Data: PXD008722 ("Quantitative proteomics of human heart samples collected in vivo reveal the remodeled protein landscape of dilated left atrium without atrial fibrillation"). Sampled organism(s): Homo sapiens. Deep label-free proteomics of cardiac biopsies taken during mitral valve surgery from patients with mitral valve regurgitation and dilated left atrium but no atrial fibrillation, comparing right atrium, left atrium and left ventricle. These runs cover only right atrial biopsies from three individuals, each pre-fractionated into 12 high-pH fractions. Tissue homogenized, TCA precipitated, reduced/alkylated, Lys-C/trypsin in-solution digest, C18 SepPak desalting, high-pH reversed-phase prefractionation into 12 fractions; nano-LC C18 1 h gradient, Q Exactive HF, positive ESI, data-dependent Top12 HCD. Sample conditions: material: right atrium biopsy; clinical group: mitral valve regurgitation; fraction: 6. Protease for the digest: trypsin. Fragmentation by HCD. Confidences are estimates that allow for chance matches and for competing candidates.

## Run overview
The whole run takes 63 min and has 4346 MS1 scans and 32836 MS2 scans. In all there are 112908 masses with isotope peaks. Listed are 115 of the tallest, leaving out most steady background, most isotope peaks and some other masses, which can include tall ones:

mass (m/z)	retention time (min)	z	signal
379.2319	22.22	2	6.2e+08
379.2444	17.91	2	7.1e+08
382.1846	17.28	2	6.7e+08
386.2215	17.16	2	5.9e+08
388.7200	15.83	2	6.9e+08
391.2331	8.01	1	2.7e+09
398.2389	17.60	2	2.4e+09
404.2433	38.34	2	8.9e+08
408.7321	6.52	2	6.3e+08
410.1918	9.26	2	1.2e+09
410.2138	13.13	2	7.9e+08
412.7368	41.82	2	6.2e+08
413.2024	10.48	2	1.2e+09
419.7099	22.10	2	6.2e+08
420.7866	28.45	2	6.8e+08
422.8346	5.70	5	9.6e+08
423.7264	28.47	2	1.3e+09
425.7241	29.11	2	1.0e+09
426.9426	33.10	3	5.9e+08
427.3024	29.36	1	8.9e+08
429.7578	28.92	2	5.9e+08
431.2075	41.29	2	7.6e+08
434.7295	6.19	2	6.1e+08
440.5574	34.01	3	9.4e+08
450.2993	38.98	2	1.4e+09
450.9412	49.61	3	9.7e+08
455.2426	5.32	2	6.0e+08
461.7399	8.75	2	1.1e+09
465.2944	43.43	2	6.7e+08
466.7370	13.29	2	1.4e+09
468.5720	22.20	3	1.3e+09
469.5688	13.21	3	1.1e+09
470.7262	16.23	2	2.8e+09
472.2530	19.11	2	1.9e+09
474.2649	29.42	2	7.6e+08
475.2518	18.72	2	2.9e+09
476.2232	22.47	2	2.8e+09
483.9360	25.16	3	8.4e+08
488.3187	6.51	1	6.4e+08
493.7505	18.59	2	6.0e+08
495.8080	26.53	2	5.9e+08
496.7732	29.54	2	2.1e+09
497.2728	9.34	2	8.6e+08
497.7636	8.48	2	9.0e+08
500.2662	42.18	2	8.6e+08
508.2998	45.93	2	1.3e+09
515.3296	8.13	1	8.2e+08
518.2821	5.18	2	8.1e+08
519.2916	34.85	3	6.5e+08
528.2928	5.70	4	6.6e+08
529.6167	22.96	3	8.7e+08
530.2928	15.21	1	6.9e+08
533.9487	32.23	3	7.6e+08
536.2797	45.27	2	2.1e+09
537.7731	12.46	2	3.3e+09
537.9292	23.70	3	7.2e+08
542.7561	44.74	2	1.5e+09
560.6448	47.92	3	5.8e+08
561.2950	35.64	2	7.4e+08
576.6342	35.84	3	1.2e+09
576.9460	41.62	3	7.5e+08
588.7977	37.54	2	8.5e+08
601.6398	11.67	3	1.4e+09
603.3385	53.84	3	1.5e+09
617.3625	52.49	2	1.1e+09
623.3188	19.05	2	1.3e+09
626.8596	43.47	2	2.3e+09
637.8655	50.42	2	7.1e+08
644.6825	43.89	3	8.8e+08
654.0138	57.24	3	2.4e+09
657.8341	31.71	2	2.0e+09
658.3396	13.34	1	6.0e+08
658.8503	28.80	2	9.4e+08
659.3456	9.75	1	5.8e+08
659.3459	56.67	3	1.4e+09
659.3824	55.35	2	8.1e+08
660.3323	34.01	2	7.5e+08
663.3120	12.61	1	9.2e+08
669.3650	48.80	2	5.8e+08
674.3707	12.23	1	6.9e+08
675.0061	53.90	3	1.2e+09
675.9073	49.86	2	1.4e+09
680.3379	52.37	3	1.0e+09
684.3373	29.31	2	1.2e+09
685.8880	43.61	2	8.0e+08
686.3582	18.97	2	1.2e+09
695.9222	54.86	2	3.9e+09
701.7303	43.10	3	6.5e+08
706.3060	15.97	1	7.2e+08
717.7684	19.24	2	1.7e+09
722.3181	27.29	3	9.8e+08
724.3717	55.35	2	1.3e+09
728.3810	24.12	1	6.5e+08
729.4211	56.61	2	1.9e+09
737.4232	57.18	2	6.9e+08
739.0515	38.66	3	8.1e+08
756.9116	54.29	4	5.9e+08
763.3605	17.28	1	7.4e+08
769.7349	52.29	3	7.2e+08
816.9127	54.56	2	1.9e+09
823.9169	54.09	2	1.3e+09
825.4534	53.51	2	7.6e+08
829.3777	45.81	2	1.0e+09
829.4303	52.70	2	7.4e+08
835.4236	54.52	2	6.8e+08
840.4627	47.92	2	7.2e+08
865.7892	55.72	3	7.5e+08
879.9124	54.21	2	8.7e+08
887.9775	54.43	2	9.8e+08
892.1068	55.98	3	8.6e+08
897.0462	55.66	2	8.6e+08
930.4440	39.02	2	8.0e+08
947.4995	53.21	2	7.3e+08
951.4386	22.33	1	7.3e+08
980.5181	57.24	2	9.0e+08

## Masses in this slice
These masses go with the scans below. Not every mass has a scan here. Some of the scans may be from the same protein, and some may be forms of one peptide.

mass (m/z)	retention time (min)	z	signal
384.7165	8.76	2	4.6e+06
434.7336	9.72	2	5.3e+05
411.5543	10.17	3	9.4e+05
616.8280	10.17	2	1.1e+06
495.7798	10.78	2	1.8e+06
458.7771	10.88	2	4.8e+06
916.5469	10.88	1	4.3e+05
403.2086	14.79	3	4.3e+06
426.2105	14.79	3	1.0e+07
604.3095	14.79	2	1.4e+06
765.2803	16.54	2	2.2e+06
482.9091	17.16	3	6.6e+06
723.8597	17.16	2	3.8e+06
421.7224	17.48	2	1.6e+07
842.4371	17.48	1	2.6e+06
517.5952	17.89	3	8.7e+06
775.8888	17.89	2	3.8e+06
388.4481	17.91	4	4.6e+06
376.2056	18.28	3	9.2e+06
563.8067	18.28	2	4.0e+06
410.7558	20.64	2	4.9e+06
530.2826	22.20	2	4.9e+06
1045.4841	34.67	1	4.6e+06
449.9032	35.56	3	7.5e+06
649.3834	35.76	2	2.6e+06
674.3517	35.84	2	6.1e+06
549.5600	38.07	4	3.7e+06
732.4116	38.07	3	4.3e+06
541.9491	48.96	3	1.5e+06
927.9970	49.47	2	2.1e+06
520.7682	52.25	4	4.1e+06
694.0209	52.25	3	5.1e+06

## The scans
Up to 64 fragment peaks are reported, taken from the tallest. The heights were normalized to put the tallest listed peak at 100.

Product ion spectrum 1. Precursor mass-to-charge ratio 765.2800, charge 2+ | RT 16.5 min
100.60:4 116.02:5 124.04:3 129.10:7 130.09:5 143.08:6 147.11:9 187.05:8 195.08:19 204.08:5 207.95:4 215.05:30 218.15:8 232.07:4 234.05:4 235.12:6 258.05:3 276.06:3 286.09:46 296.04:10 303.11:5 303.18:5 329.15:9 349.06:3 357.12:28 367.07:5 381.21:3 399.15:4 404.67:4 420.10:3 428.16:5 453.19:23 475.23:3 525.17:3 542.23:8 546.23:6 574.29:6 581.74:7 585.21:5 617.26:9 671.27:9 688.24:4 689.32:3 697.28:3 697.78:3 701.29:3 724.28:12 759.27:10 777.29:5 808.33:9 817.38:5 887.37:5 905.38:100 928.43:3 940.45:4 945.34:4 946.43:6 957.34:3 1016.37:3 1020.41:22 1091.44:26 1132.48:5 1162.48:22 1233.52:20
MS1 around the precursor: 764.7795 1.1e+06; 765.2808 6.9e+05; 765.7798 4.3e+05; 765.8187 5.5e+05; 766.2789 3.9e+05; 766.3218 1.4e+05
Possible identities: unidentified

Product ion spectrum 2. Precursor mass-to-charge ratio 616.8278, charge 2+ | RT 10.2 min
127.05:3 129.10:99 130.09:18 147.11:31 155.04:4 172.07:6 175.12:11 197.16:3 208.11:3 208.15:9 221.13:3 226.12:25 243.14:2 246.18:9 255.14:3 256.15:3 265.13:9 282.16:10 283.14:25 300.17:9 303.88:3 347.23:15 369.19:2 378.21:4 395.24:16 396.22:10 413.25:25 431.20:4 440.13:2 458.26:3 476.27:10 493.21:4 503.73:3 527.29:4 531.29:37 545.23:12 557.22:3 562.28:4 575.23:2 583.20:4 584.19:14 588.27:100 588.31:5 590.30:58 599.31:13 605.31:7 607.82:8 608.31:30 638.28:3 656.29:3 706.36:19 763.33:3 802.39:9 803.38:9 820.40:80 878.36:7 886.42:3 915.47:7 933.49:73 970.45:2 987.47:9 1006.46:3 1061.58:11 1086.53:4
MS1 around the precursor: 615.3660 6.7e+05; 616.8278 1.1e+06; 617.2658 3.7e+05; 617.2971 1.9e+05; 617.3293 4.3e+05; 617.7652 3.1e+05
Possible identities:
1) GNKLNTEETVK 99%
Source protein: Phosphatidylinositol 4,5-bisphosphate 3-kinase catalytic subunit beta isoform (PIK3CB, P42338)
Assignments: {"147.11": "y1 +K", "246.18": "y2 +V", "347.23": "y3 +T", "476.27": "y4 +E", "605.31": "y5 +E", "706.36": "y6 +T", "820.40": "y7 +N", "933.49": "y8 +L", "1061.58": "y9 +K", "531.29": "y9++", "588.31": "y10++ +N", "172.07": "b2 +GN", "300.17": "b3 +K", "413.25": "b4 +L", "527.29": "b5 +N", "886.42": "b8 +TEE", "987.47": "b9 +T", "1086.53": "b10 +V", "129.10": "y1-H2O", "130.09": "y1-NH3", "458.26": "y4-H2O", "802.39": "y7-H2O", "803.38": "y7-NH3", "915.47": "y8-H2O", "155.04": "b2-NH3", "282.16": "b3-H2O", "283.14": "b3-NH3", "395.24": "b4-H2O", "396.22": "b4-NH3", "255.14": "b5-H2O++", "970.45": "b9-NH3", "607.82": "parent-H2O++", "608.31": "parent-NH3++", "243.14": "int. NK"}

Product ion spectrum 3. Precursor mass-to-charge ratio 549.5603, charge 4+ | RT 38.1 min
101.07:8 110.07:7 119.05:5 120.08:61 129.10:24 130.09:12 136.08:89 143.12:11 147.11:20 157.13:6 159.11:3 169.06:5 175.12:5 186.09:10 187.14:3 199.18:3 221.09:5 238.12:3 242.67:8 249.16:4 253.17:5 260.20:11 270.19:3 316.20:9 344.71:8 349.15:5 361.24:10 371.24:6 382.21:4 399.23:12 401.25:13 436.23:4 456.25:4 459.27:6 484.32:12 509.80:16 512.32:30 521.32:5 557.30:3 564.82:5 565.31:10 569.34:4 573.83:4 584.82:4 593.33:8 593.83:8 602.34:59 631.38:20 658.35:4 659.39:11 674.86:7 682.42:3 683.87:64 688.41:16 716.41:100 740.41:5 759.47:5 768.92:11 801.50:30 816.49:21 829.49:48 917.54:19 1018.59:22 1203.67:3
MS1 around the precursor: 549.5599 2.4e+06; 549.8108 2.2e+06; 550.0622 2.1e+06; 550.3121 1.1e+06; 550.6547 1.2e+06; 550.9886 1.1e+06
Possible identities:
1) LREIFGLYGQTTGKGNVTLK 99%
Source protein: Small COPII coat GTPase SAR1A (SAR1A, Q9NR31)
Assignments: {"147.11": "y1 +K", "260.20": "y2 +L", "361.24": "y3 +T", "631.38": "y6 +GNV", "759.47": "y7 +K", "816.49": "y8 +G", "917.54": "y9 +T", "459.27": "y9++", "1018.59": "y10 +T", "509.80": "y10++", "573.83": "y11++ +Q", "1203.67": "y12 +G", "602.34": "y12++", "683.87": "y13++ +Y", "456.25": "y13+++", "740.41": "y14++ +L", "768.92": "y15++ +G", "270.19": "b2 +LR", "399.23": "b3 +E", "512.32": "b4 +I", "659.39": "b5 +F", "716.41": "b6 +G", "829.49": "b7 +L", "129.10": "y1-H2O", "130.09": "y1-NH3", "564.82": "y11-H2O++", "565.31": "y11-NH3++", "593.33": "y12-H2O++", "593.83": "y12-NH3++", "674.86": "y13-H2O++", "253.17": "b2-NH3", "382.21": "b3-NH3", "371.24": "a3", "484.32": "a4", "688.41": "a6", "801.50": "a7", "186.09": "int. GQ", "221.09": "int. YG", "349.15": "int. YGQ", "101.07": "immonium Q", "120.08": "immonium F", "136.08": "immonium Y"}

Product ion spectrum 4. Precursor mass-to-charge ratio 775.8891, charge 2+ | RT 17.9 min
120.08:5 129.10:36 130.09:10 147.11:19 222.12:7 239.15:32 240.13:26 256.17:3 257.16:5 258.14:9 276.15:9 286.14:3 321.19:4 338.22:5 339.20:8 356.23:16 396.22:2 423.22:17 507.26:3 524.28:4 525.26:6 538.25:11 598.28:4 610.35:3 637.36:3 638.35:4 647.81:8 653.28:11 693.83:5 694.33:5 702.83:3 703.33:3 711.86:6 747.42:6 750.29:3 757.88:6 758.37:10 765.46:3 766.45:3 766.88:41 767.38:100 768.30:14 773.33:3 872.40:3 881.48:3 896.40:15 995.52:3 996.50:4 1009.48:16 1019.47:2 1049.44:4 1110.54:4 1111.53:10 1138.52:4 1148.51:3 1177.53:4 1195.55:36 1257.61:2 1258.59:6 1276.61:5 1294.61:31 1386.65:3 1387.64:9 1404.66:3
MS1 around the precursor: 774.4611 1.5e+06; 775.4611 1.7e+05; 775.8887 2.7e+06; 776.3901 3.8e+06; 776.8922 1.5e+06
Possible identities:
1) QKVGELKDDDFEK 99%
Source protein: Dual specificity mitogen-activated protein kinase kinase 1 (MAP2K1, Q02750)
Assignments: {"147.11": "y1 +K", "276.15": "y2 +E", "423.22": "y3 +F", "538.25": "y4 +D", "653.28": "y5 +D", "768.30": "y6 +D", "896.40": "y7 +K", "1009.48": "y8 +L", "1138.52": "y9 +E", "1195.55": "y10 +G", "598.28": "y10++", "1294.61": "y11 +V", "647.81": "y11++", "711.86": "y12++ +K", "257.16": "b2 +QK", "356.23": "b3 +V", "1404.66": "b12", "702.83": "b12++", "129.10": "y1-H2O", "130.09": "y1-NH3", "258.14": "y2-H2O", "750.29": "y6-H2O", "1177.53": "y10-H2O", "1276.61": "y11-H2O", "239.15": "b2-H2O", "240.13": "b2-NH3", "338.22": "b3-H2O", "339.20": "b3-NH3", "396.22": "b4-NH3", "524.28": "b5-H2O", "525.26": "b5-NH3", "637.36": "b6-H2O", "638.35": "b6-NH3", "765.46": "b7-H2O", "766.45": "b7-NH3", "881.48": "b8-NH3", "995.52": "b9-H2O", "996.50": "b9-NH3", "1110.54": "b10-H2O", "1111.53": "b10-NH3", "1257.61": "b11-H2O", "1258.59": "b11-NH3", "1386.65": "b12-H2O", "1387.64": "b12-NH3", "693.83": "b12-H2O++", "766.88": "parent-H2O++", "767.38": "parent-NH3++", "286.14": "int. VGE", "120.08": "immonium F", "694.33": "b12-H2O++ 13C", "703.33": "b12++ 13C"}

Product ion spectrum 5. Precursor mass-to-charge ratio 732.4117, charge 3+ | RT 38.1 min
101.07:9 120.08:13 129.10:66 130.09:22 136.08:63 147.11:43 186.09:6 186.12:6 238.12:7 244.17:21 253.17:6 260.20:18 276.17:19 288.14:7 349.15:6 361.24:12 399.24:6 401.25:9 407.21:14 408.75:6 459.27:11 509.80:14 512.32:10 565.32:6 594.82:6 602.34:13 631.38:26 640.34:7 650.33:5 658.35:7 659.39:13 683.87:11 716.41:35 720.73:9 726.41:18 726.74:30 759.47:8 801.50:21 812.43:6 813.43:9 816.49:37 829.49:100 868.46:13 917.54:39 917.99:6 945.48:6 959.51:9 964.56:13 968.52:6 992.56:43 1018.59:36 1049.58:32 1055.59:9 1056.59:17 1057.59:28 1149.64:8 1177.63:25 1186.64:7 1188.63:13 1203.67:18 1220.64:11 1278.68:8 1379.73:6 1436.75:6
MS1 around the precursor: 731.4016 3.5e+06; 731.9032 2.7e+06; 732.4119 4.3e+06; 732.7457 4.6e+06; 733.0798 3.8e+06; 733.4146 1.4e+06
The same neutral mass as scan 3, at another charge and at about the same time. Shared peaks include that scan's y8, y9, y9++, y10, y10++, y12, y12++ and y13++.
Possible identities:
1) LREIFGLYGQTTGKGNVTLK 99%
Source protein: Small COPII coat GTPase SAR1A (SAR1A, Q9NR31)
Assignments: {"147.11": "y1 +K", "260.20": "y2 +L", "361.24": "y3 +T", "631.38": "y6 +GNV", "759.47": "y7 +K", "816.49": "y8 +G", "408.75": "y8++", "917.54": "y9 +T", "459.27": "y9++", "1018.59": "y10 +T", "509.80": "y10++", "1203.67": "y12 +GQ", "602.34": "y12++", "683.87": "y13++ +Y", "399.24": "b3 +LRE", "512.32": "b4 +I", "659.39": "b5 +F", "716.41": "b6 +G", "829.49": "b7 +L", "992.56": "b8 +Y", "1049.58": "b9 +G", "1177.63": "b10 +Q", "1278.68": "b11 +T", "1379.73": "b12 +T", "1436.75": "b13 +G", "868.46": "b16++ +KGN", "917.99": "b17++ +V", "968.52": "b18++ +T", "129.10": "y1-H2O", "130.09": "y1-NH3", "565.32": "y11-NH3++", "1186.64": "y12-NH3", "253.17": "b2-NH3", "959.51": "b18-H2O++", "801.50": "a7", "964.56": "a8", "1149.64": "a10", "726.41": "parent-H2O+++", "726.74": "parent-NH3+++", "186.09": "int. GQ", "186.12": "int. GK", "349.15": "int. YGQ", "101.07": "immonium Q", "120.08": "immonium F", "136.08": "immonium Y"}

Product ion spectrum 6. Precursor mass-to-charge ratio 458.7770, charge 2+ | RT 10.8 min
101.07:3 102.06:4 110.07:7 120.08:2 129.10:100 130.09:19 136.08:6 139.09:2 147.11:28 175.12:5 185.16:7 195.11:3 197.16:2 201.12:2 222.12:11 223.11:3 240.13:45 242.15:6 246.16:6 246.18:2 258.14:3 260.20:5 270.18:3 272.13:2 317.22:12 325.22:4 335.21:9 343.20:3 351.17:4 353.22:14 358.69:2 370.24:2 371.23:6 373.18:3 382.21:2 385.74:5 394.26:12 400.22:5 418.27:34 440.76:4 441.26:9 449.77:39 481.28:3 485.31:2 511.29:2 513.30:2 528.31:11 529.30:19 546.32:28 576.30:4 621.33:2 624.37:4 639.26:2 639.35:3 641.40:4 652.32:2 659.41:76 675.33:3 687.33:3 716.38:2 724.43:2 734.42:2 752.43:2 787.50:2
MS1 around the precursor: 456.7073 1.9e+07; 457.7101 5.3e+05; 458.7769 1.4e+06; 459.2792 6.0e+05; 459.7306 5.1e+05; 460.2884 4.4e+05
Possible identities:
1) EKIQTGLK 99%
Source protein: Ras GTPase-activating-like protein IQGAP1 (IQGAP1, P46940)
Assignments: {"147.11": "y1 +K", "260.20": "y2 +L", "317.22": "y3 +G", "418.27": "y4 +T", "546.32": "y5 +Q", "659.41": "y6 +I", "787.50": "y7 +K", "394.26": "y7++", "258.14": "b2 +EK", "371.23": "b3 +I", "129.10": "y1-H2O", "130.09": "y1-NH3", "201.12": "y4-NH3++", "528.31": "y5-H2O", "529.30": "y5-NH3", "641.40": "y6-H2O", "385.74": "y7-NH3++", "240.13": "b2-H2O", "353.22": "b3-H2O", "481.28": "b4-H2O", "639.35": "b6-H2O", "752.43": "b7-H2O", "102.06": "a1", "449.77": "parent-H2O++", "242.15": "int. IQ", "343.20": "int. IQT", "370.24": "int. KIQ", "400.22": "int. IQTG", "101.07": "immonium Q"}

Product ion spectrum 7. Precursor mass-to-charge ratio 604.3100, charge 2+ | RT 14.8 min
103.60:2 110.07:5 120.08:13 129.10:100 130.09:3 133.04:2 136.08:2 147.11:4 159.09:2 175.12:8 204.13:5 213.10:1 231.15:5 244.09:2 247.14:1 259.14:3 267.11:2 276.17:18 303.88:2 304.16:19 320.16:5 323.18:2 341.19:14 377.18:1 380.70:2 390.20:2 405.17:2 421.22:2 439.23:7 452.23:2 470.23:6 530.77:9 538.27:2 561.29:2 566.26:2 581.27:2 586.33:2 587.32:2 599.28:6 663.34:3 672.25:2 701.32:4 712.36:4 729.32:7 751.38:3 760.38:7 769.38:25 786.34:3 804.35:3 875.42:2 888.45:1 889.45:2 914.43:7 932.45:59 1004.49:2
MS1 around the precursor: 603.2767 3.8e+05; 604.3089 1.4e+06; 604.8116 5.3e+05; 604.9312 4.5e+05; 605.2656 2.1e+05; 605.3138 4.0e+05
Possible identities:
1) FKYGIEEHGK 99%
Source protein: Gap junction alpha-1 protein (GJA1, P17302)
Assignments: {"147.11": "y1 +K", "204.13": "y2 +G", "341.19": "y3 +H", "470.23": "y4 +E", "599.28": "y5 +E", "712.36": "y6 +I", "769.38": "y7 +G", "932.45": "y8 +Y", "530.77": "y9++ +K", "276.17": "b2 +FK", "439.23": "b3 +Y", "1004.49": "b8", "129.10": "y1-H2O", "130.09": "y1-NH3", "323.18": "y3-H2O", "452.23": "y4-H2O", "581.27": "y5-H2O", "751.38": "y7-H2O", "914.43": "y8-H2O", "259.14": "b2-NH3", "421.22": "b3-H2O", "267.11": "int. EH", "110.07": "immonium H", "120.08": "immonium F", "136.08": "immonium Y"}

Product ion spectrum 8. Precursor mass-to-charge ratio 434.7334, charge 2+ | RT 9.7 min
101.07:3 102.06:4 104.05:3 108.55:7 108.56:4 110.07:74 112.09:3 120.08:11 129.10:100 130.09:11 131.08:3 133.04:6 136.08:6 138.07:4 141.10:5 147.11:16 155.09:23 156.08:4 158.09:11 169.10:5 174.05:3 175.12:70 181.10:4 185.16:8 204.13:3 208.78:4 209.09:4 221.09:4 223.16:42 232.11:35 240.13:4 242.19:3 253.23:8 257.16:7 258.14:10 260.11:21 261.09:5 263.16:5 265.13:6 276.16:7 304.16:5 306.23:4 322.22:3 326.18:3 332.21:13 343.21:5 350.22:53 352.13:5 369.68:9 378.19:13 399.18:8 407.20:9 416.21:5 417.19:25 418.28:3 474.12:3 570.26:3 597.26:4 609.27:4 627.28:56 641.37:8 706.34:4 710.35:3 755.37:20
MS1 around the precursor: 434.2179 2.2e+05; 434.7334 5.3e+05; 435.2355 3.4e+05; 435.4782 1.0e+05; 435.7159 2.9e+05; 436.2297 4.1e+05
Possible identities:
1) LKGYMEK 99%
Source protein: Adenylosuccinate synthetase isozyme 2 (ADSS2, P30520)
Assignments: {"147.11": "y1 +K", "276.16": "y2 +E", "407.20": "y3 +M", "570.26": "y4 +Y", "627.28": "y5 +G", "755.37": "y6 +K", "378.19": "y6++", "242.19": "b2 +LK", "129.10": "y1-H2O", "130.09": "y1-NH3", "258.14": "y2-H2O", "609.27": "y5-H2O", "369.68": "y6-NH3++", "352.13": "int. GYM", "102.06": "immonium E", "104.05": "immonium M", "136.08": "immonium Y"}

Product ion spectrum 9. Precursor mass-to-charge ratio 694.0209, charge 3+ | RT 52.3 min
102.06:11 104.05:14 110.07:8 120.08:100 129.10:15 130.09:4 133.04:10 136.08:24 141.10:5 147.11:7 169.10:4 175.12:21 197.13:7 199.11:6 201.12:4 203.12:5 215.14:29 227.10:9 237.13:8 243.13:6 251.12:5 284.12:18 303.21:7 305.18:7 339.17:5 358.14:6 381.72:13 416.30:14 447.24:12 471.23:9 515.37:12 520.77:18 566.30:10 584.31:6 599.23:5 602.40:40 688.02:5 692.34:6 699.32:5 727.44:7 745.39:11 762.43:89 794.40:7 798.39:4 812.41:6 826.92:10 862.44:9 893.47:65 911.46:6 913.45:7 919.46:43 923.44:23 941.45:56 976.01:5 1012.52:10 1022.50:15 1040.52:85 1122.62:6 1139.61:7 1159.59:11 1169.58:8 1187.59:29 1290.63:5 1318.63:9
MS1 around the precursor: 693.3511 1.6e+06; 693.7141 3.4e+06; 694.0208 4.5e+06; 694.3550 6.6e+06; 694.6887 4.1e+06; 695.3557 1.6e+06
Possible identities:
1) ELNARPMEVFMC(+57.02)SVLKR 99%
Source protein: Small COPII coat GTPase SAR1A (SAR1A, Q9NR31)
Assignments: {"175.12": "y1 +R", "303.21": "y2 +K", "416.30": "y3 +L", "515.37": "y4 +V", "602.40": "y5 +S", "762.43": "y6 +C(+57.02)", "381.72": "y6++", "893.47": "y7 +M", "447.24": "y7++", "1139.61": "y9 +VF", "826.92": "y13++", "862.44": "y14++ +A", "919.46": "y15++ +N", "976.01": "y16++ +L", "243.13": "b2 +EL", "584.31": "b5 +NAR", "812.41": "b7 +PM", "941.45": "b8 +E", "471.23": "b8++", "1040.52": "b9 +V", "520.77": "b9++", "1187.59": "b10 +F", "1318.63": "b11 +M", "745.39": "y6-NH3", "339.17": "b3-H2O", "566.30": "b5-H2O", "794.40": "b7-H2O", "923.44": "b8-H2O", "1022.50": "b9-H2O", "1169.58": "b10-H2O", "102.06": "a1", "215.14": "a2", "913.45": "a8", "1012.52": "a9", "1159.59": "a10", "1290.63": "a11", "688.02": "parent-H2O+++", "358.14": "int. PME", "104.05": "immonium M", "120.08": "immonium F", "133.04": "immonium C(cam)"}

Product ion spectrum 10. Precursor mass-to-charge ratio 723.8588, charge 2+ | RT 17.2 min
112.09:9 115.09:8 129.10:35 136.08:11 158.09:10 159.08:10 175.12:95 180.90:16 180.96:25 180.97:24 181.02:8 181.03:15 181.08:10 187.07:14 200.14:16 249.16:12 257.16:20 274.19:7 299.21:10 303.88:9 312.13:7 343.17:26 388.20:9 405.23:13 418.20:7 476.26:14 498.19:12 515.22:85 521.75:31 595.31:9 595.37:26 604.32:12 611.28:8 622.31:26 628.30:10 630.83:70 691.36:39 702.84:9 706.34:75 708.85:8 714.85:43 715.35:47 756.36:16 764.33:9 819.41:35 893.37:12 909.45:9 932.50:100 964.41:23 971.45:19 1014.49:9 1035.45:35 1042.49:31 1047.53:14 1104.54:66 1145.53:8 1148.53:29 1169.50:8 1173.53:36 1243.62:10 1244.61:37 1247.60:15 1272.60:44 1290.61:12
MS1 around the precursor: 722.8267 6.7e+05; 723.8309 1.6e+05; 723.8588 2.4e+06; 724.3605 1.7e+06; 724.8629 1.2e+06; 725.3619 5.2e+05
Possible identities:
1) GERGDLQSQAMVR 99%
Source protein: Collagen alpha-1(XIV) chain (COL14A1, Q05707)
Assignments: {"175.12": "y1 +R", "274.19": "y2 +V", "405.23": "y3 +M", "476.26": "y4 +A", "604.32": "y5 +Q", "691.36": "y6 +S", "819.41": "y7 +Q", "932.50": "y8 +L", "1047.53": "y9 +D", "1104.54": "y10 +G", "630.83": "y11++ +R", "187.07": "b2 +GE", "343.17": "b3 +R", "515.22": "b5 +GD", "628.30": "b6 +L", "756.36": "b7 +Q", "971.45": "b9 +SQ", "1042.49": "b10 +A", "521.75": "b10++", "1173.53": "b11 +M", "1272.60": "b12 +V", "158.09": "y1-NH3", "257.16": "y2-NH3", "388.20": "y3-NH3", "1243.62": "y11-NH3", "622.31": "y11-NH3++", "498.19": "b5-NH3", "611.28": "b6-NH3", "159.08": "a2", "1014.49": "a10", "1145.53": "a11", "1244.61": "a12", "714.85": "parent-H2O++", "715.35": "parent-NH3++", "112.09": "immonium R-NH3"}

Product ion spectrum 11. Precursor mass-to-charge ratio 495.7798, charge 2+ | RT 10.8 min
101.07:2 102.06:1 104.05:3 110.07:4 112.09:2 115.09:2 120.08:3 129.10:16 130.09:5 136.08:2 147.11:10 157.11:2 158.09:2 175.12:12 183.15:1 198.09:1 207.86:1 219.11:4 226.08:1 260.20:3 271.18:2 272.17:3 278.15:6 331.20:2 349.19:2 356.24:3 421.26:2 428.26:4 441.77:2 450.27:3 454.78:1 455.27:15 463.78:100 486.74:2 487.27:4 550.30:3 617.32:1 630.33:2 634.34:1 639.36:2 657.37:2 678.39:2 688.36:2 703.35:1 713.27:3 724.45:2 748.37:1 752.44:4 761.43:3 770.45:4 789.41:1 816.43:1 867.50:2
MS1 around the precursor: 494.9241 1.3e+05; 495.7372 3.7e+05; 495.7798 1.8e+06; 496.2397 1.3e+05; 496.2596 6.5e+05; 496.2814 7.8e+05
Possible identities:
1) RLNM(+15.99)ATLR 90%
Source protein: ATP-dependent RNA helicase A (DHX9, Q08211)
Assignments: {"175.12": "y1 +R", "703.35": "b6", "816.43": "b7 +L", "157.11": "y1-H2O", "158.09": "y1-NH3", "271.18": "y2-NH3", "657.37": "y6-CH4SO", "770.45": "y7-CH4SO", "639.36": "b6-CH4SO", "752.44": "b7-CH4SO", "356.24": "a3", "463.78": "parent-CH4SO++", "487.27": "parent-NH3++", "104.05": "immonium M", "112.09": "immonium R-NH3"}

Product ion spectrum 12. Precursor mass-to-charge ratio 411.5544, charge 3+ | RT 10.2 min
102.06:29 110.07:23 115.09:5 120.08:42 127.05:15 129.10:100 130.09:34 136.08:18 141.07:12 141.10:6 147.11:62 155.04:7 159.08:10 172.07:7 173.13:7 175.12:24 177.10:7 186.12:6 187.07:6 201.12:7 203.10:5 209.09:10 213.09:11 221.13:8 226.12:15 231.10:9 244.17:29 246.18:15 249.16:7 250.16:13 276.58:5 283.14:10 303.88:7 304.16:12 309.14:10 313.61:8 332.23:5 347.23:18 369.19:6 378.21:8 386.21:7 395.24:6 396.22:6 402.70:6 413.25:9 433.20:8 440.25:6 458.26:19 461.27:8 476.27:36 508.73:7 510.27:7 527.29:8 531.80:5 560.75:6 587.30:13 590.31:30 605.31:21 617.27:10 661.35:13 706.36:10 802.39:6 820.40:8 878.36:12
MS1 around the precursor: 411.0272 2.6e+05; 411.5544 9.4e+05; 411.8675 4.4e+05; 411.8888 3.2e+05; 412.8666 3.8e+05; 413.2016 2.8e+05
Same neutral mass as scan 2, in a different charge state and at about the same time. Recurring here: scan 2's b5, y1, y2, y3, y4, y5, y6 and y7.
Possible identities:
1) GNKLNTEETVK 99%
Source protein: Phosphatidylinositol 4,5-bisphosphate 3-kinase catalytic subunit beta isoform (PIK3CB, P42338)
Assignments: {"147.11": "y1 +K", "246.18": "y2 +V", "347.23": "y3 +T", "476.27": "y4 +E", "605.31": "y5 +E", "706.36": "y6 +T", "820.40": "y7 +N", "172.07": "b2 +GN", "413.25": "b4 +KL", "527.29": "b5 +N", "129.10": "y1-H2O", "130.09": "y1-NH3", "458.26": "y4-H2O", "587.30": "y5-H2O", "802.39": "y7-H2O", "155.04": "b2-NH3", "283.14": "b3-NH3", "395.24": "b4-H2O", "396.22": "b4-NH3", "510.27": "b5-NH3", "102.06": "immonium E"}

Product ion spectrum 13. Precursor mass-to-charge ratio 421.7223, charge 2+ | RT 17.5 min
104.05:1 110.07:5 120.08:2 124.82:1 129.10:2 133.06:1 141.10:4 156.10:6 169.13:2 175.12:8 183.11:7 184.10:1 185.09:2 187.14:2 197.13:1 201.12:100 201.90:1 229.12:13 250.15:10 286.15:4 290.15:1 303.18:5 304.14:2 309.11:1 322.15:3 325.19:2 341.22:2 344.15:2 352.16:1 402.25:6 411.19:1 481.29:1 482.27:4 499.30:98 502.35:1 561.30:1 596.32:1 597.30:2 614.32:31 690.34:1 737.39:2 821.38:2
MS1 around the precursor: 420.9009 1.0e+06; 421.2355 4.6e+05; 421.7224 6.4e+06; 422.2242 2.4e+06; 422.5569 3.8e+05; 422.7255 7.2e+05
Possible identities:
1) DIDPVQR 99%
Source protein: Phosphorylase b kinase regulatory subunit beta (PHKB, Q93100)
Assignments: {"175.12": "y1 +R", "303.18": "y2 +Q", "402.25": "y3 +V", "499.30": "y4 +P", "250.15": "y4++", "614.32": "y5 +D", "229.12": "b2 +DI", "344.15": "b3 +D", "286.15": "y2-NH3", "481.29": "y4-H2O", "482.27": "y4-NH3", "596.32": "y5-H2O", "597.30": "y5-NH3", "201.12": "a2", "169.13": "int. PV-CO", "197.13": "int. PV", "325.19": "int. PVQ"}

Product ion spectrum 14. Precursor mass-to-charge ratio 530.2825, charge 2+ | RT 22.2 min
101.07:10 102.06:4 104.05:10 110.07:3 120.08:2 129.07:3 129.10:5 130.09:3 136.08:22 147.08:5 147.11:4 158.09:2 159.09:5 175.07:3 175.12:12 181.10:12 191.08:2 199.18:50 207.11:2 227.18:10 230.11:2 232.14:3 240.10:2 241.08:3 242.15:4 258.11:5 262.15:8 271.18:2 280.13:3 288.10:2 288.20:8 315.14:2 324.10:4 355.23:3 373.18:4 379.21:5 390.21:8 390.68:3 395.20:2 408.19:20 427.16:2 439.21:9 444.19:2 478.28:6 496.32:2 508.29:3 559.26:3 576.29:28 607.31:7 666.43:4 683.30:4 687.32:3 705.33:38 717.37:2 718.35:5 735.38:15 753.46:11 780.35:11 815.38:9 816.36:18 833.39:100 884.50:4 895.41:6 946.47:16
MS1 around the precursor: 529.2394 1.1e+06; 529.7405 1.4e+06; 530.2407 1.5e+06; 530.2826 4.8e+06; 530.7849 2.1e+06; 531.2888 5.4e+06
Possible identities:
1) IIQEWQSR 99%
Source protein: Serine/threonine/tyrosine-interacting-like protein 2 (STYXL2, Q5VZP5)
Assignments: {"175.12": "y1 +R", "262.15": "y2 +S", "390.21": "y3 +Q", "576.29": "y4 +W", "705.33": "y5 +E", "833.39": "y6 +Q", "946.47": "y7 +I", "227.18": "b2 +II", "355.23": "b3 +Q", "158.09": "y1-NH3", "373.18": "y3-NH3", "559.26": "y4-NH3", "280.13": "y4-NH3++", "687.32": "y5-H2O", "815.38": "y6-H2O", "816.36": "y6-NH3", "408.19": "y6-H2O++", "199.18": "a2", "230.11": "int. QE-CO", "240.10": "int. QE-H2O", "242.15": "int. IQ", "258.11": "int. QE", "315.14": "int. WQ", "444.19": "int. QEW", "101.07": "immonium Q", "102.06": "immonium E", "159.09": "immonium W"}

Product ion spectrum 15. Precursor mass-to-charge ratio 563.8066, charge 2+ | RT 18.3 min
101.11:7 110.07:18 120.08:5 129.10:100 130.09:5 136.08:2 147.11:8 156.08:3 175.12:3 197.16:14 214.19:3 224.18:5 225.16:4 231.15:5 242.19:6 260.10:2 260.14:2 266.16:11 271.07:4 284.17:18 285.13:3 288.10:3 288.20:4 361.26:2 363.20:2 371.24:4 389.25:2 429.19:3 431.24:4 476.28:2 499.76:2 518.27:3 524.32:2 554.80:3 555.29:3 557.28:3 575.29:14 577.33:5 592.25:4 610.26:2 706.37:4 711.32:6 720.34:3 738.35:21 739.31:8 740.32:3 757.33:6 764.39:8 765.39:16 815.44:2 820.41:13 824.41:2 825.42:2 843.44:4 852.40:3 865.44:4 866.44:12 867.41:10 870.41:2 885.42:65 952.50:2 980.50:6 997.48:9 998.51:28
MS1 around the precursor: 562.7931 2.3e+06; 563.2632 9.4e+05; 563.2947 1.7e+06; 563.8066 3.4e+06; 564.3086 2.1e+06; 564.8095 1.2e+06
Possible identities:
1) KIFYGSFHK 99%
Source protein: Collagen alpha-1(XIV) chain (COL14A1, Q05707)
Assignments: {"147.11": "y1 +K", "284.17": "y2 +H", "431.24": "y3 +F", "518.27": "y4 +S", "575.29": "y5 +G", "738.35": "y6 +Y", "885.42": "y7 +F", "998.51": "y8 +I", "499.76": "y8++", "242.19": "b2 +KI", "389.25": "b3 +F", "843.44": "b7", "980.50": "b8 +H", "129.10": "y1-H2O", "130.09": "y1-NH3", "266.16": "y2-H2O", "557.28": "y5-H2O", "720.34": "y6-H2O", "867.41": "y7-H2O", "224.18": "b2-H2O", "225.16": "b2-NH3", "371.24": "b3-H2O", "101.11": "a1", "214.19": "a2", "361.26": "a3", "815.44": "a7", "952.50": "a8", "554.80": "parent-H2O++", "555.29": "parent-NH3++", "285.13": "int. FH", "429.19": "int. GSFH", "110.07": "immonium H", "120.08": "immonium F", "136.08": "immonium Y"}

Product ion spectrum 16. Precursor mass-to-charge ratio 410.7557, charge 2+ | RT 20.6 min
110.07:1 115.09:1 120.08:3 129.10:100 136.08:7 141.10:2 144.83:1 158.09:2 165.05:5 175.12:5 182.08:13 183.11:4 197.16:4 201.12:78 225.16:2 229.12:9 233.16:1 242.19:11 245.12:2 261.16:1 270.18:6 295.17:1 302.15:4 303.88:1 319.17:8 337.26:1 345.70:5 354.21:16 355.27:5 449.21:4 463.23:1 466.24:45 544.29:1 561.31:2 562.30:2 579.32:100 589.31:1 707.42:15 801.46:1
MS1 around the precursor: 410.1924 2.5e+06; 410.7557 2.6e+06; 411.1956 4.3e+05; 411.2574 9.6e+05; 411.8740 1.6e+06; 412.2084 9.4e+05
Possible identities:
1) IKIFGSR 99%
Source protein: T-complex protein 1 subunit beta (CCT2, P78371)
Assignments: {"175.12": "y1 +R", "319.17": "y3 +GS", "466.24": "y4 +F", "579.32": "y5 +I", "707.42": "y6 +K", "354.21": "y6++", "242.19": "b2 +IK", "355.27": "b3 +I", "158.09": "y1-NH3", "245.12": "y2-NH3", "302.15": "y3-NH3", "449.21": "y4-NH3", "561.31": "y5-H2O", "562.30": "y5-NH3", "345.70": "y6-NH3++", "225.16": "b2-NH3", "337.26": "b3-H2O", "233.16": "int. IF-CO", "261.16": "int. IF", "120.08": "immonium F"}

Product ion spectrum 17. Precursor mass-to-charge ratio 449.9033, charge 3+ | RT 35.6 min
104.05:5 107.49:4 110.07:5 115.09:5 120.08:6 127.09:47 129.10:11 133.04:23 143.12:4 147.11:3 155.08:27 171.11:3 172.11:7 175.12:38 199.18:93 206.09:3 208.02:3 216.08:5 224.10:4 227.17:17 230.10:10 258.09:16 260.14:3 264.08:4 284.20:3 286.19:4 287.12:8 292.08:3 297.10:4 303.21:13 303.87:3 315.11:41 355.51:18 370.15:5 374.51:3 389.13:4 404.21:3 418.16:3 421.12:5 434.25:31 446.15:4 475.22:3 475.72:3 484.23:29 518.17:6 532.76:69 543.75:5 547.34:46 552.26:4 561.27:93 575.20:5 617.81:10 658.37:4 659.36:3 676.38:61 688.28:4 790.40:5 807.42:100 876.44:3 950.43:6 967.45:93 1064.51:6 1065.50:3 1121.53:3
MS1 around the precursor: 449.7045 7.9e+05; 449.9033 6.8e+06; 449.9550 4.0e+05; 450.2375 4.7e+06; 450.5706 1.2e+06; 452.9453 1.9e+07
Possible identities:
1) LLGPC(+57.02)MEIMKR 99%
Source protein: cAMP-dependent protein kinase type II-beta regulatory subunit (PRKAR2B, P31323)
Assignments: {"175.12": "y1 +R", "303.21": "y2 +K", "434.25": "y3 +M", "547.34": "y4 +I", "676.38": "y5 +E", "807.42": "y6 +M", "404.21": "y6++", "967.45": "y7 +C(+57.02)", "484.23": "y7++", "1064.51": "y8 +P", "532.76": "y8++", "355.51": "y8+++", "1121.53": "y9 +G", "561.27": "y9++", "374.51": "y9+++", "617.81": "y10++ +L", "227.17": "b2 +LL", "284.20": "b3 +G", "286.19": "y2-NH3", "658.37": "y5-H2O", "659.36": "y5-NH3", "790.40": "y6-NH3", "950.43": "y7-NH3", "475.22": "y7-H2O++", "475.72": "y7-NH3++", "552.26": "y9-H2O++", "199.18": "a2", "127.09": "int. GP-CO", "143.12": "int. LG-CO", "155.08": "int. GP", "171.11": "int. LG", "230.10": "int. PC(+57.02)-CO", "258.09": "int. PC(+57.02)", "260.14": "int. MK", "264.08": "int. C(+57.02)M-CO", "292.08": "int. C(+57.02)M", "315.11": "int. GPC(+57.02)", "389.13": "int. PC(+57.02)M", "421.12": "int. C(+57.02)ME", "446.15": "int. GPC(+57.02)M", "518.17": "int. PC(+57.02)ME", "104.05": "immonium M", "133.04": "immonium C(cam)"}

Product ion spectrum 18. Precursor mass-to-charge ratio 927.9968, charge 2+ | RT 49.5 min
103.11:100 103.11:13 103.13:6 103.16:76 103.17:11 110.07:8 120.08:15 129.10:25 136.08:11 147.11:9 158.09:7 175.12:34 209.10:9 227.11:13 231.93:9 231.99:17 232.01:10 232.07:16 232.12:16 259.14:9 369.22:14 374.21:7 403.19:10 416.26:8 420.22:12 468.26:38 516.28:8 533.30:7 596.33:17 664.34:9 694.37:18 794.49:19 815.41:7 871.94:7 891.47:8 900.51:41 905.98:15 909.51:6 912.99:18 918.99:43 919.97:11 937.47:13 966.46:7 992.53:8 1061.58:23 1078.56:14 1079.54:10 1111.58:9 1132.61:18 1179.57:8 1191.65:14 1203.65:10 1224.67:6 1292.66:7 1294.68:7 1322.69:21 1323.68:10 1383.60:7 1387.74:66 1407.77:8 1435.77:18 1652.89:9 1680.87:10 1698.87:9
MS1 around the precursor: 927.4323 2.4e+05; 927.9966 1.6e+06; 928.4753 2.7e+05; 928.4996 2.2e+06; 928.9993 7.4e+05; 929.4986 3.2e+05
Possible identities:
1) (-17.03)-QISRPSAAGINLMIGSTR 99%
Source protein: ATP-dependent RNA helicase A (DHX9, Q08211)
Assignments: {"175.12": "y1 +R", "420.22": "y4 +GST", "533.30": "y5 +I", "664.34": "y6 +M", "891.47": "y8 +NL", "1061.58": "y10 +GI", "1132.61": "y11 +A", "1203.65": "y12 +A", "1387.74": "y14 +PS", "694.37": "y14++", "468.26": "b4", "1078.56": "b11", "1191.65": "b12 +L", "596.33": "b12++", "1322.69": "b13 +M", "1435.77": "b14 +I", "1680.87": "b17 +GST", "158.09": "y1-NH3", "259.14": "y2-NH3", "403.19": "y4-NH3", "516.28": "y5-NH3", "1407.77": "a14", "1652.89": "a17", "918.99": "parent-H2O++"}

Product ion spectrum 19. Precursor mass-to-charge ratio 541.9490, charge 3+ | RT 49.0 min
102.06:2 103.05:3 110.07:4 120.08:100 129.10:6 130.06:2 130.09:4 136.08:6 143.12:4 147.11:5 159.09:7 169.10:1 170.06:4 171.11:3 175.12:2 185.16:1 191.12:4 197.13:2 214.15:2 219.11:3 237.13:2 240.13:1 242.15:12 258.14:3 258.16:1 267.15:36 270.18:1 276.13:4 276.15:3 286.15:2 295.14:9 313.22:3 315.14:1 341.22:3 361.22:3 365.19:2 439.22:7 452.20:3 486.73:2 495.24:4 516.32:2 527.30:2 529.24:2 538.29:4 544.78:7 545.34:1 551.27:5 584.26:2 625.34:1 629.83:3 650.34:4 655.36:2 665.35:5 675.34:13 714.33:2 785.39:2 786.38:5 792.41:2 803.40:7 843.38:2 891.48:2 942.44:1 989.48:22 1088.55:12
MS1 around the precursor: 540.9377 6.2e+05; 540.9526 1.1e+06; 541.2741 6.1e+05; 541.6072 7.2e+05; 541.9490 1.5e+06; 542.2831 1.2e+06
Possible identities:
1) FFAGIVWQHVYEK 99%
Source protein: RAC-alpha serine/threonine-protein kinase (AKT1, P31749)
Assignments: {"147.11": "y1 +K", "276.15": "y2 +E", "439.22": "y3 +Y", "538.29": "y4 +V", "675.34": "y5 +H", "803.40": "y6 +Q", "989.48": "y7 +W", "495.24": "y7++", "1088.55": "y8 +V", "544.78": "y8++", "629.83": "y10++ +GI", "665.35": "y11++ +A", "295.14": "b2 +FF", "129.10": "y1-H2O", "130.09": "y1-NH3", "258.14": "y2-H2O", "785.39": "y6-H2O", "786.38": "y6-NH3", "486.73": "y7-NH3++", "267.15": "a2", "143.12": "int. GI-CO", "171.11": "int. GI", "191.12": "int. FA-CO", "219.11": "int. FA", "237.13": "int. HV", "242.15": "int. AGI", "258.16": "int. VW-CO", "270.18": "int. GIV", "276.13": "int. FAG", "286.15": "int. VW", "315.14": "int. WQ", "341.22": "int. AGIV", "365.19": "int. QHV", "452.20": "int. WQH", "527.30": "int. IVWQ", "529.24": "int. HVYE", "551.27": "int. VWQH", "102.06": "immonium E", "110.07": "immonium H", "120.08": "immonium F", "136.08": "immonium Y", "159.09": "immonium W"}

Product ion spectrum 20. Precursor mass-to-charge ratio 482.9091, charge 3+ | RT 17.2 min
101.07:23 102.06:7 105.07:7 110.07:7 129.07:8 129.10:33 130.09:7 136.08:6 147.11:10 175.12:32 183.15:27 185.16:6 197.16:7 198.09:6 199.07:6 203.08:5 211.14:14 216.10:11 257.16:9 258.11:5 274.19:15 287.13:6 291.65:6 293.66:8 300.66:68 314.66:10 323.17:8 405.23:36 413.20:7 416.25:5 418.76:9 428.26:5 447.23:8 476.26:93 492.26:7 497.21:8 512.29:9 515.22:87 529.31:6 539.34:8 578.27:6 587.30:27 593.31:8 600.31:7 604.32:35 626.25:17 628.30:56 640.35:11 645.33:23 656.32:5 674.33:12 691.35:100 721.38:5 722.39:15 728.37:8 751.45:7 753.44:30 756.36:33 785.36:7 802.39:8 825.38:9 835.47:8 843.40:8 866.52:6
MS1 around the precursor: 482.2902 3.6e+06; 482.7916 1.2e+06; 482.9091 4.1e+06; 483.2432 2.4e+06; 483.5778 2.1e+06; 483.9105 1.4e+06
The same neutral mass as scan 10, at another charge and at about the same time. The peaks in common include that scan's b6, b7, y1, y2, y3, y4, y5 and y6.
Possible identities:
1) GERGDLQSQAMVR 99%
Source protein: Collagen alpha-1(XIV) chain (COL14A1, Q05707)
Assignments: {"175.12": "y1 +R", "274.19": "y2 +V", "405.23": "y3 +M", "476.26": "y4 +A", "604.32": "y5 +Q", "691.35": "y6 +S", "515.22": "b5", "258.11": "b5++", "628.30": "b6 +L", "314.66": "b6++", "756.36": "b7 +Q", "843.40": "b8 +S", "257.16": "y2-NH3", "587.30": "y5-NH3", "674.33": "y6-NH3", "802.39": "y7-NH3", "497.21": "b5-H2O", "825.38": "b8-H2O", "413.20": "b8-H2O++", "600.31": "a6", "728.37": "a7", "198.09": "int. QS-H2O", "203.08": "int. AM", "216.10": "int. QS", "287.13": "int. SQA", "101.07": "immonium Q", "102.06": "immonium E"}

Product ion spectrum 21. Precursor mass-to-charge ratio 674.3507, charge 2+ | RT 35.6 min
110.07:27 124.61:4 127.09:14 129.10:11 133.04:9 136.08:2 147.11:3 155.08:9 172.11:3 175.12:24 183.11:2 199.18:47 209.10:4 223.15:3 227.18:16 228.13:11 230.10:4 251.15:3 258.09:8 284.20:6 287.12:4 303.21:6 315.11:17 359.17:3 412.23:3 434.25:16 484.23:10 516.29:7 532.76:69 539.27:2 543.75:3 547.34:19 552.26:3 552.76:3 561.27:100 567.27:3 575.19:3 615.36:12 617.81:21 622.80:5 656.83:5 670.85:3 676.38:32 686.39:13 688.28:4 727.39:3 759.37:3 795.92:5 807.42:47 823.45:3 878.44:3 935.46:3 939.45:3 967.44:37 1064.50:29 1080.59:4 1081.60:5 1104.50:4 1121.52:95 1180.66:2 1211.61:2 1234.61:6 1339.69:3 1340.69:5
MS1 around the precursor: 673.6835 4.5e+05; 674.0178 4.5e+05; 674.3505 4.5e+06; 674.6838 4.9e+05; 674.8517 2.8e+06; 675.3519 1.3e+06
The same neutral mass as scan 17, at another charge and at about the same time. The peaks in common include scan 17's y6, y7, y7++, y8, y8++, y9, y9++ and y10++.
Possible identities:
1) LLGPC(+57.02)MEIMKR 99%
Source protein: cAMP-dependent protein kinase type II-beta regulatory subunit (PRKAR2B, P31323)
Assignments: {"175.12": "y1 +R", "303.21": "y2 +K", "434.25": "y3 +M", "547.34": "y4 +I", "676.38": "y5 +E", "807.42": "y6 +M", "967.44": "y7 +C(+57.02)", "484.23": "y7++", "1064.50": "y8 +P", "532.76": "y8++", "1121.52": "y9 +G", "561.27": "y9++", "1234.61": "y10 +L", "617.81": "y10++", "227.18": "b2 +LL", "284.20": "b3 +G", "1104.50": "y9-NH3", "552.26": "y9-H2O++", "552.76": "y9-NH3++", "199.18": "a2", "127.09": "int. GP-CO", "155.08": "int. GP", "230.10": "int. PC(+57.02)-CO", "258.09": "int. PC(+57.02)", "315.11": "int. GPC(+57.02)", "133.04": "immonium C(cam)"}

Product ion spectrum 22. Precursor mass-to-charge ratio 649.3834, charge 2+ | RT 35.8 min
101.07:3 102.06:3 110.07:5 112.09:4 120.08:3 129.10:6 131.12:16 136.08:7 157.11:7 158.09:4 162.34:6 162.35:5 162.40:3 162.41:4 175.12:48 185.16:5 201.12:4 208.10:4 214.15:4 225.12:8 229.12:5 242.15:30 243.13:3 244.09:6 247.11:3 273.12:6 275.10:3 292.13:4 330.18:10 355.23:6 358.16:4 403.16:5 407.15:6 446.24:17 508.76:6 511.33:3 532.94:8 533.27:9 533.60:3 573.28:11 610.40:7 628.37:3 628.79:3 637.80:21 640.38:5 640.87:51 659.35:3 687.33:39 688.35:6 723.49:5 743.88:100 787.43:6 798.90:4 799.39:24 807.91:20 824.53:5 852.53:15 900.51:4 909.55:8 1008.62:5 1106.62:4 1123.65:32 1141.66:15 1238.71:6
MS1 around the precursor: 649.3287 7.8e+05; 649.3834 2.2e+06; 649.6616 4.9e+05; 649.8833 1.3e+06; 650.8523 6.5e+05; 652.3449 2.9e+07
Possible identities:
1) RGALIVLEGVDR 99%
Source protein: Thymidylate kinase (DTYMK, P23919)
Assignments: {"175.12": "y1 +R", "446.24": "y4 +GVD", "787.43": "y7 +VLE", "900.51": "y8 +I", "1141.66": "y11 +GAL", "511.33": "b5", "610.40": "b6 +V", "723.49": "b7 +L", "852.53": "b8 +E", "909.55": "b9 +G", "1008.62": "b10 +V", "1123.65": "b11 +D", "157.11": "y1-H2O", "158.09": "y1-NH3", "273.12": "y2-NH3", "1106.62": "b11-NH3", "824.53": "a8", "640.38": "parent-H2O++", "640.87": "parent-NH3++", "242.15": "int. GAL", "355.23": "int. GALI", "102.06": "immonium E", "112.09": "immonium R-NH3"}

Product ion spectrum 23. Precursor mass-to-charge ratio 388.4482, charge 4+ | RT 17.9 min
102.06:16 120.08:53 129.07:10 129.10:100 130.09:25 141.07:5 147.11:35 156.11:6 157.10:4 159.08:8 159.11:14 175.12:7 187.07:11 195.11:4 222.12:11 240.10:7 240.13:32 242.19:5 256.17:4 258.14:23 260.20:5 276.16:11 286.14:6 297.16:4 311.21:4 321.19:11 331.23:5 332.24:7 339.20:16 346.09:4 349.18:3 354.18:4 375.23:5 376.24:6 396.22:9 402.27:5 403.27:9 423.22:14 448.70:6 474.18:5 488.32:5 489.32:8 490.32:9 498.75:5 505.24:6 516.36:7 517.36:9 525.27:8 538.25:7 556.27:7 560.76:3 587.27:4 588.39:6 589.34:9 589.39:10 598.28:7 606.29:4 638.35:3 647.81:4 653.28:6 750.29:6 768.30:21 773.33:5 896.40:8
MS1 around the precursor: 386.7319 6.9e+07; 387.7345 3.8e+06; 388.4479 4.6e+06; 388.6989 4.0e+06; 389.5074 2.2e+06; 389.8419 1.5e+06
The same neutral mass as scan 4, in a different charge state and at about the same time. Recurring here: scan 4's y2, y3, y4, y5, y6, y7, y10++ and y11++.
Possible identities:
1) QKVGELKDDDFEK 99%
Source protein: Dual specificity mitogen-activated protein kinase kinase 1 (MAP2K1, Q02750)
Assignments: {"147.11": "y1 +K", "276.16": "y2 +E", "423.22": "y3 +F", "538.25": "y4 +D", "653.28": "y5 +D", "768.30": "y6 +D", "896.40": "y7 +K", "448.70": "y7++", "505.24": "y8++ +L", "598.28": "y10++ +GE", "647.81": "y11++ +V", "129.10": "y1-H2O", "130.09": "y1-NH3", "258.14": "y2-H2O", "750.29": "y6-H2O", "560.76": "y9-H2O++", "240.13": "b2-NH3", "120.08": "b2-H2O++", "339.20": "b3-NH3", "396.22": "b4-NH3", "525.27": "b5-NH3", "638.35": "b6-NH3", "498.75": "b9-NH3++", "556.27": "b10-NH3++", "157.10": "int. VG", "159.08": "int. GE-CO", "187.07": "int. GE", "242.19": "int. LK", "286.14": "int. VGE", "346.09": "int. DDD", "474.18": "int. KDDD", "102.06": "immonium E"}

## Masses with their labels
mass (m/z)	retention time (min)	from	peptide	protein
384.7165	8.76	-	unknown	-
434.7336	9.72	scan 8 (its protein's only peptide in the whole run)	LKGYMEK	ADSS2 (rests on one peptide)
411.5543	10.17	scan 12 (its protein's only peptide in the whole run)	GNKLNTEETVK	PIK3CB (rests on one peptide)
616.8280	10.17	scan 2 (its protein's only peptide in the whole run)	GNKLNTEETVK	PIK3CB (rests on one peptide)
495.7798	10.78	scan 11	RLNM(+15.99)ATLR	DHX9
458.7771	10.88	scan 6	EKIQTGLK	IQGAP1
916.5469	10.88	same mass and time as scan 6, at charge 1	EKIQTGLK	IQGAP1
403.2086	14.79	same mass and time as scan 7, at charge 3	FKYGIEEHGK	GJA1
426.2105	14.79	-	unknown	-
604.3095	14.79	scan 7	FKYGIEEHGK	GJA1
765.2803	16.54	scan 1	unknown	-
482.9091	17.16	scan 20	GERGDLQSQAMVR	COL14A1
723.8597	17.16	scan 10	GERGDLQSQAMVR	COL14A1
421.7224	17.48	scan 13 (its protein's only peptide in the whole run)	DIDPVQR	PHKB (rests on one peptide)
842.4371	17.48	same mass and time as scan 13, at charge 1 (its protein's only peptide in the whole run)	DIDPVQR	PHKB (rests on one peptide)
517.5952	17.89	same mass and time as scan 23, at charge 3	QKVGELKDDDFEK	MAP2K1
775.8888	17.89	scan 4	QKVGELKDDDFEK	MAP2K1
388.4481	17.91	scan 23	QKVGELKDDDFEK	MAP2K1
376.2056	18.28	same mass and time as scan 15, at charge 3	KIFYGSFHK	COL14A1
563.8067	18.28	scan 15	KIFYGSFHK	COL14A1
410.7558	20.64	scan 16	IKIFGSR	CCT2
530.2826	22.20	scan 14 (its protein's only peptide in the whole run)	IIQEWQSR	STYXL2 (rests on one peptide)
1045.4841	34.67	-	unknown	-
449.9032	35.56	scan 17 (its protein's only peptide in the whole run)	LLGPC(+57.02)MEIMKR	PRKAR2B (rests on one peptide)
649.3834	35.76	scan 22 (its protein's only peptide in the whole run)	RGALIVLEGVDR	DTYMK (rests on one peptide)
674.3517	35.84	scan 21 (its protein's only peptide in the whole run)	LLGPC(+57.02)MEIMKR	PRKAR2B (rests on one peptide)
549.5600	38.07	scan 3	LREIFGLYGQTTGKGNVTLK	SAR1A
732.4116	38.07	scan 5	LREIFGLYGQTTGKGNVTLK	SAR1A
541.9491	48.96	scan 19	FFAGIVWQHVYEK	AKT1
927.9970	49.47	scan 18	(-17.03)-QISRPSAAGINLMIGSTR	DHX9
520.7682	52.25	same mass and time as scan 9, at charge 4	ELNARPMEVFMC(+57.02)SVLKR	SAR1A
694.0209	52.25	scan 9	ELNARPMEVFMC(+57.02)SVLKR	SAR1A

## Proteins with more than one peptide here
- Scans 3, 5 and 9: 2 peptides of Small COPII coat GTPase SAR1A (SAR1A, Q9NR31). These scans cover residues 147-183 of its 198 residues.
- Scans 10, 15 and 20: 2 peptides of Collagen alpha-1(XIV) chain (COL14A1, Q05707). These scans cover residues 1351-1359 and 1605-1617 of its 1796 residues.
- Scans 11 and 18: 2 peptides of ATP-dependent RNA helicase A (DHX9, Q08211). These scans cover residues 944-951 and 1137-1154 of its 1270 residues.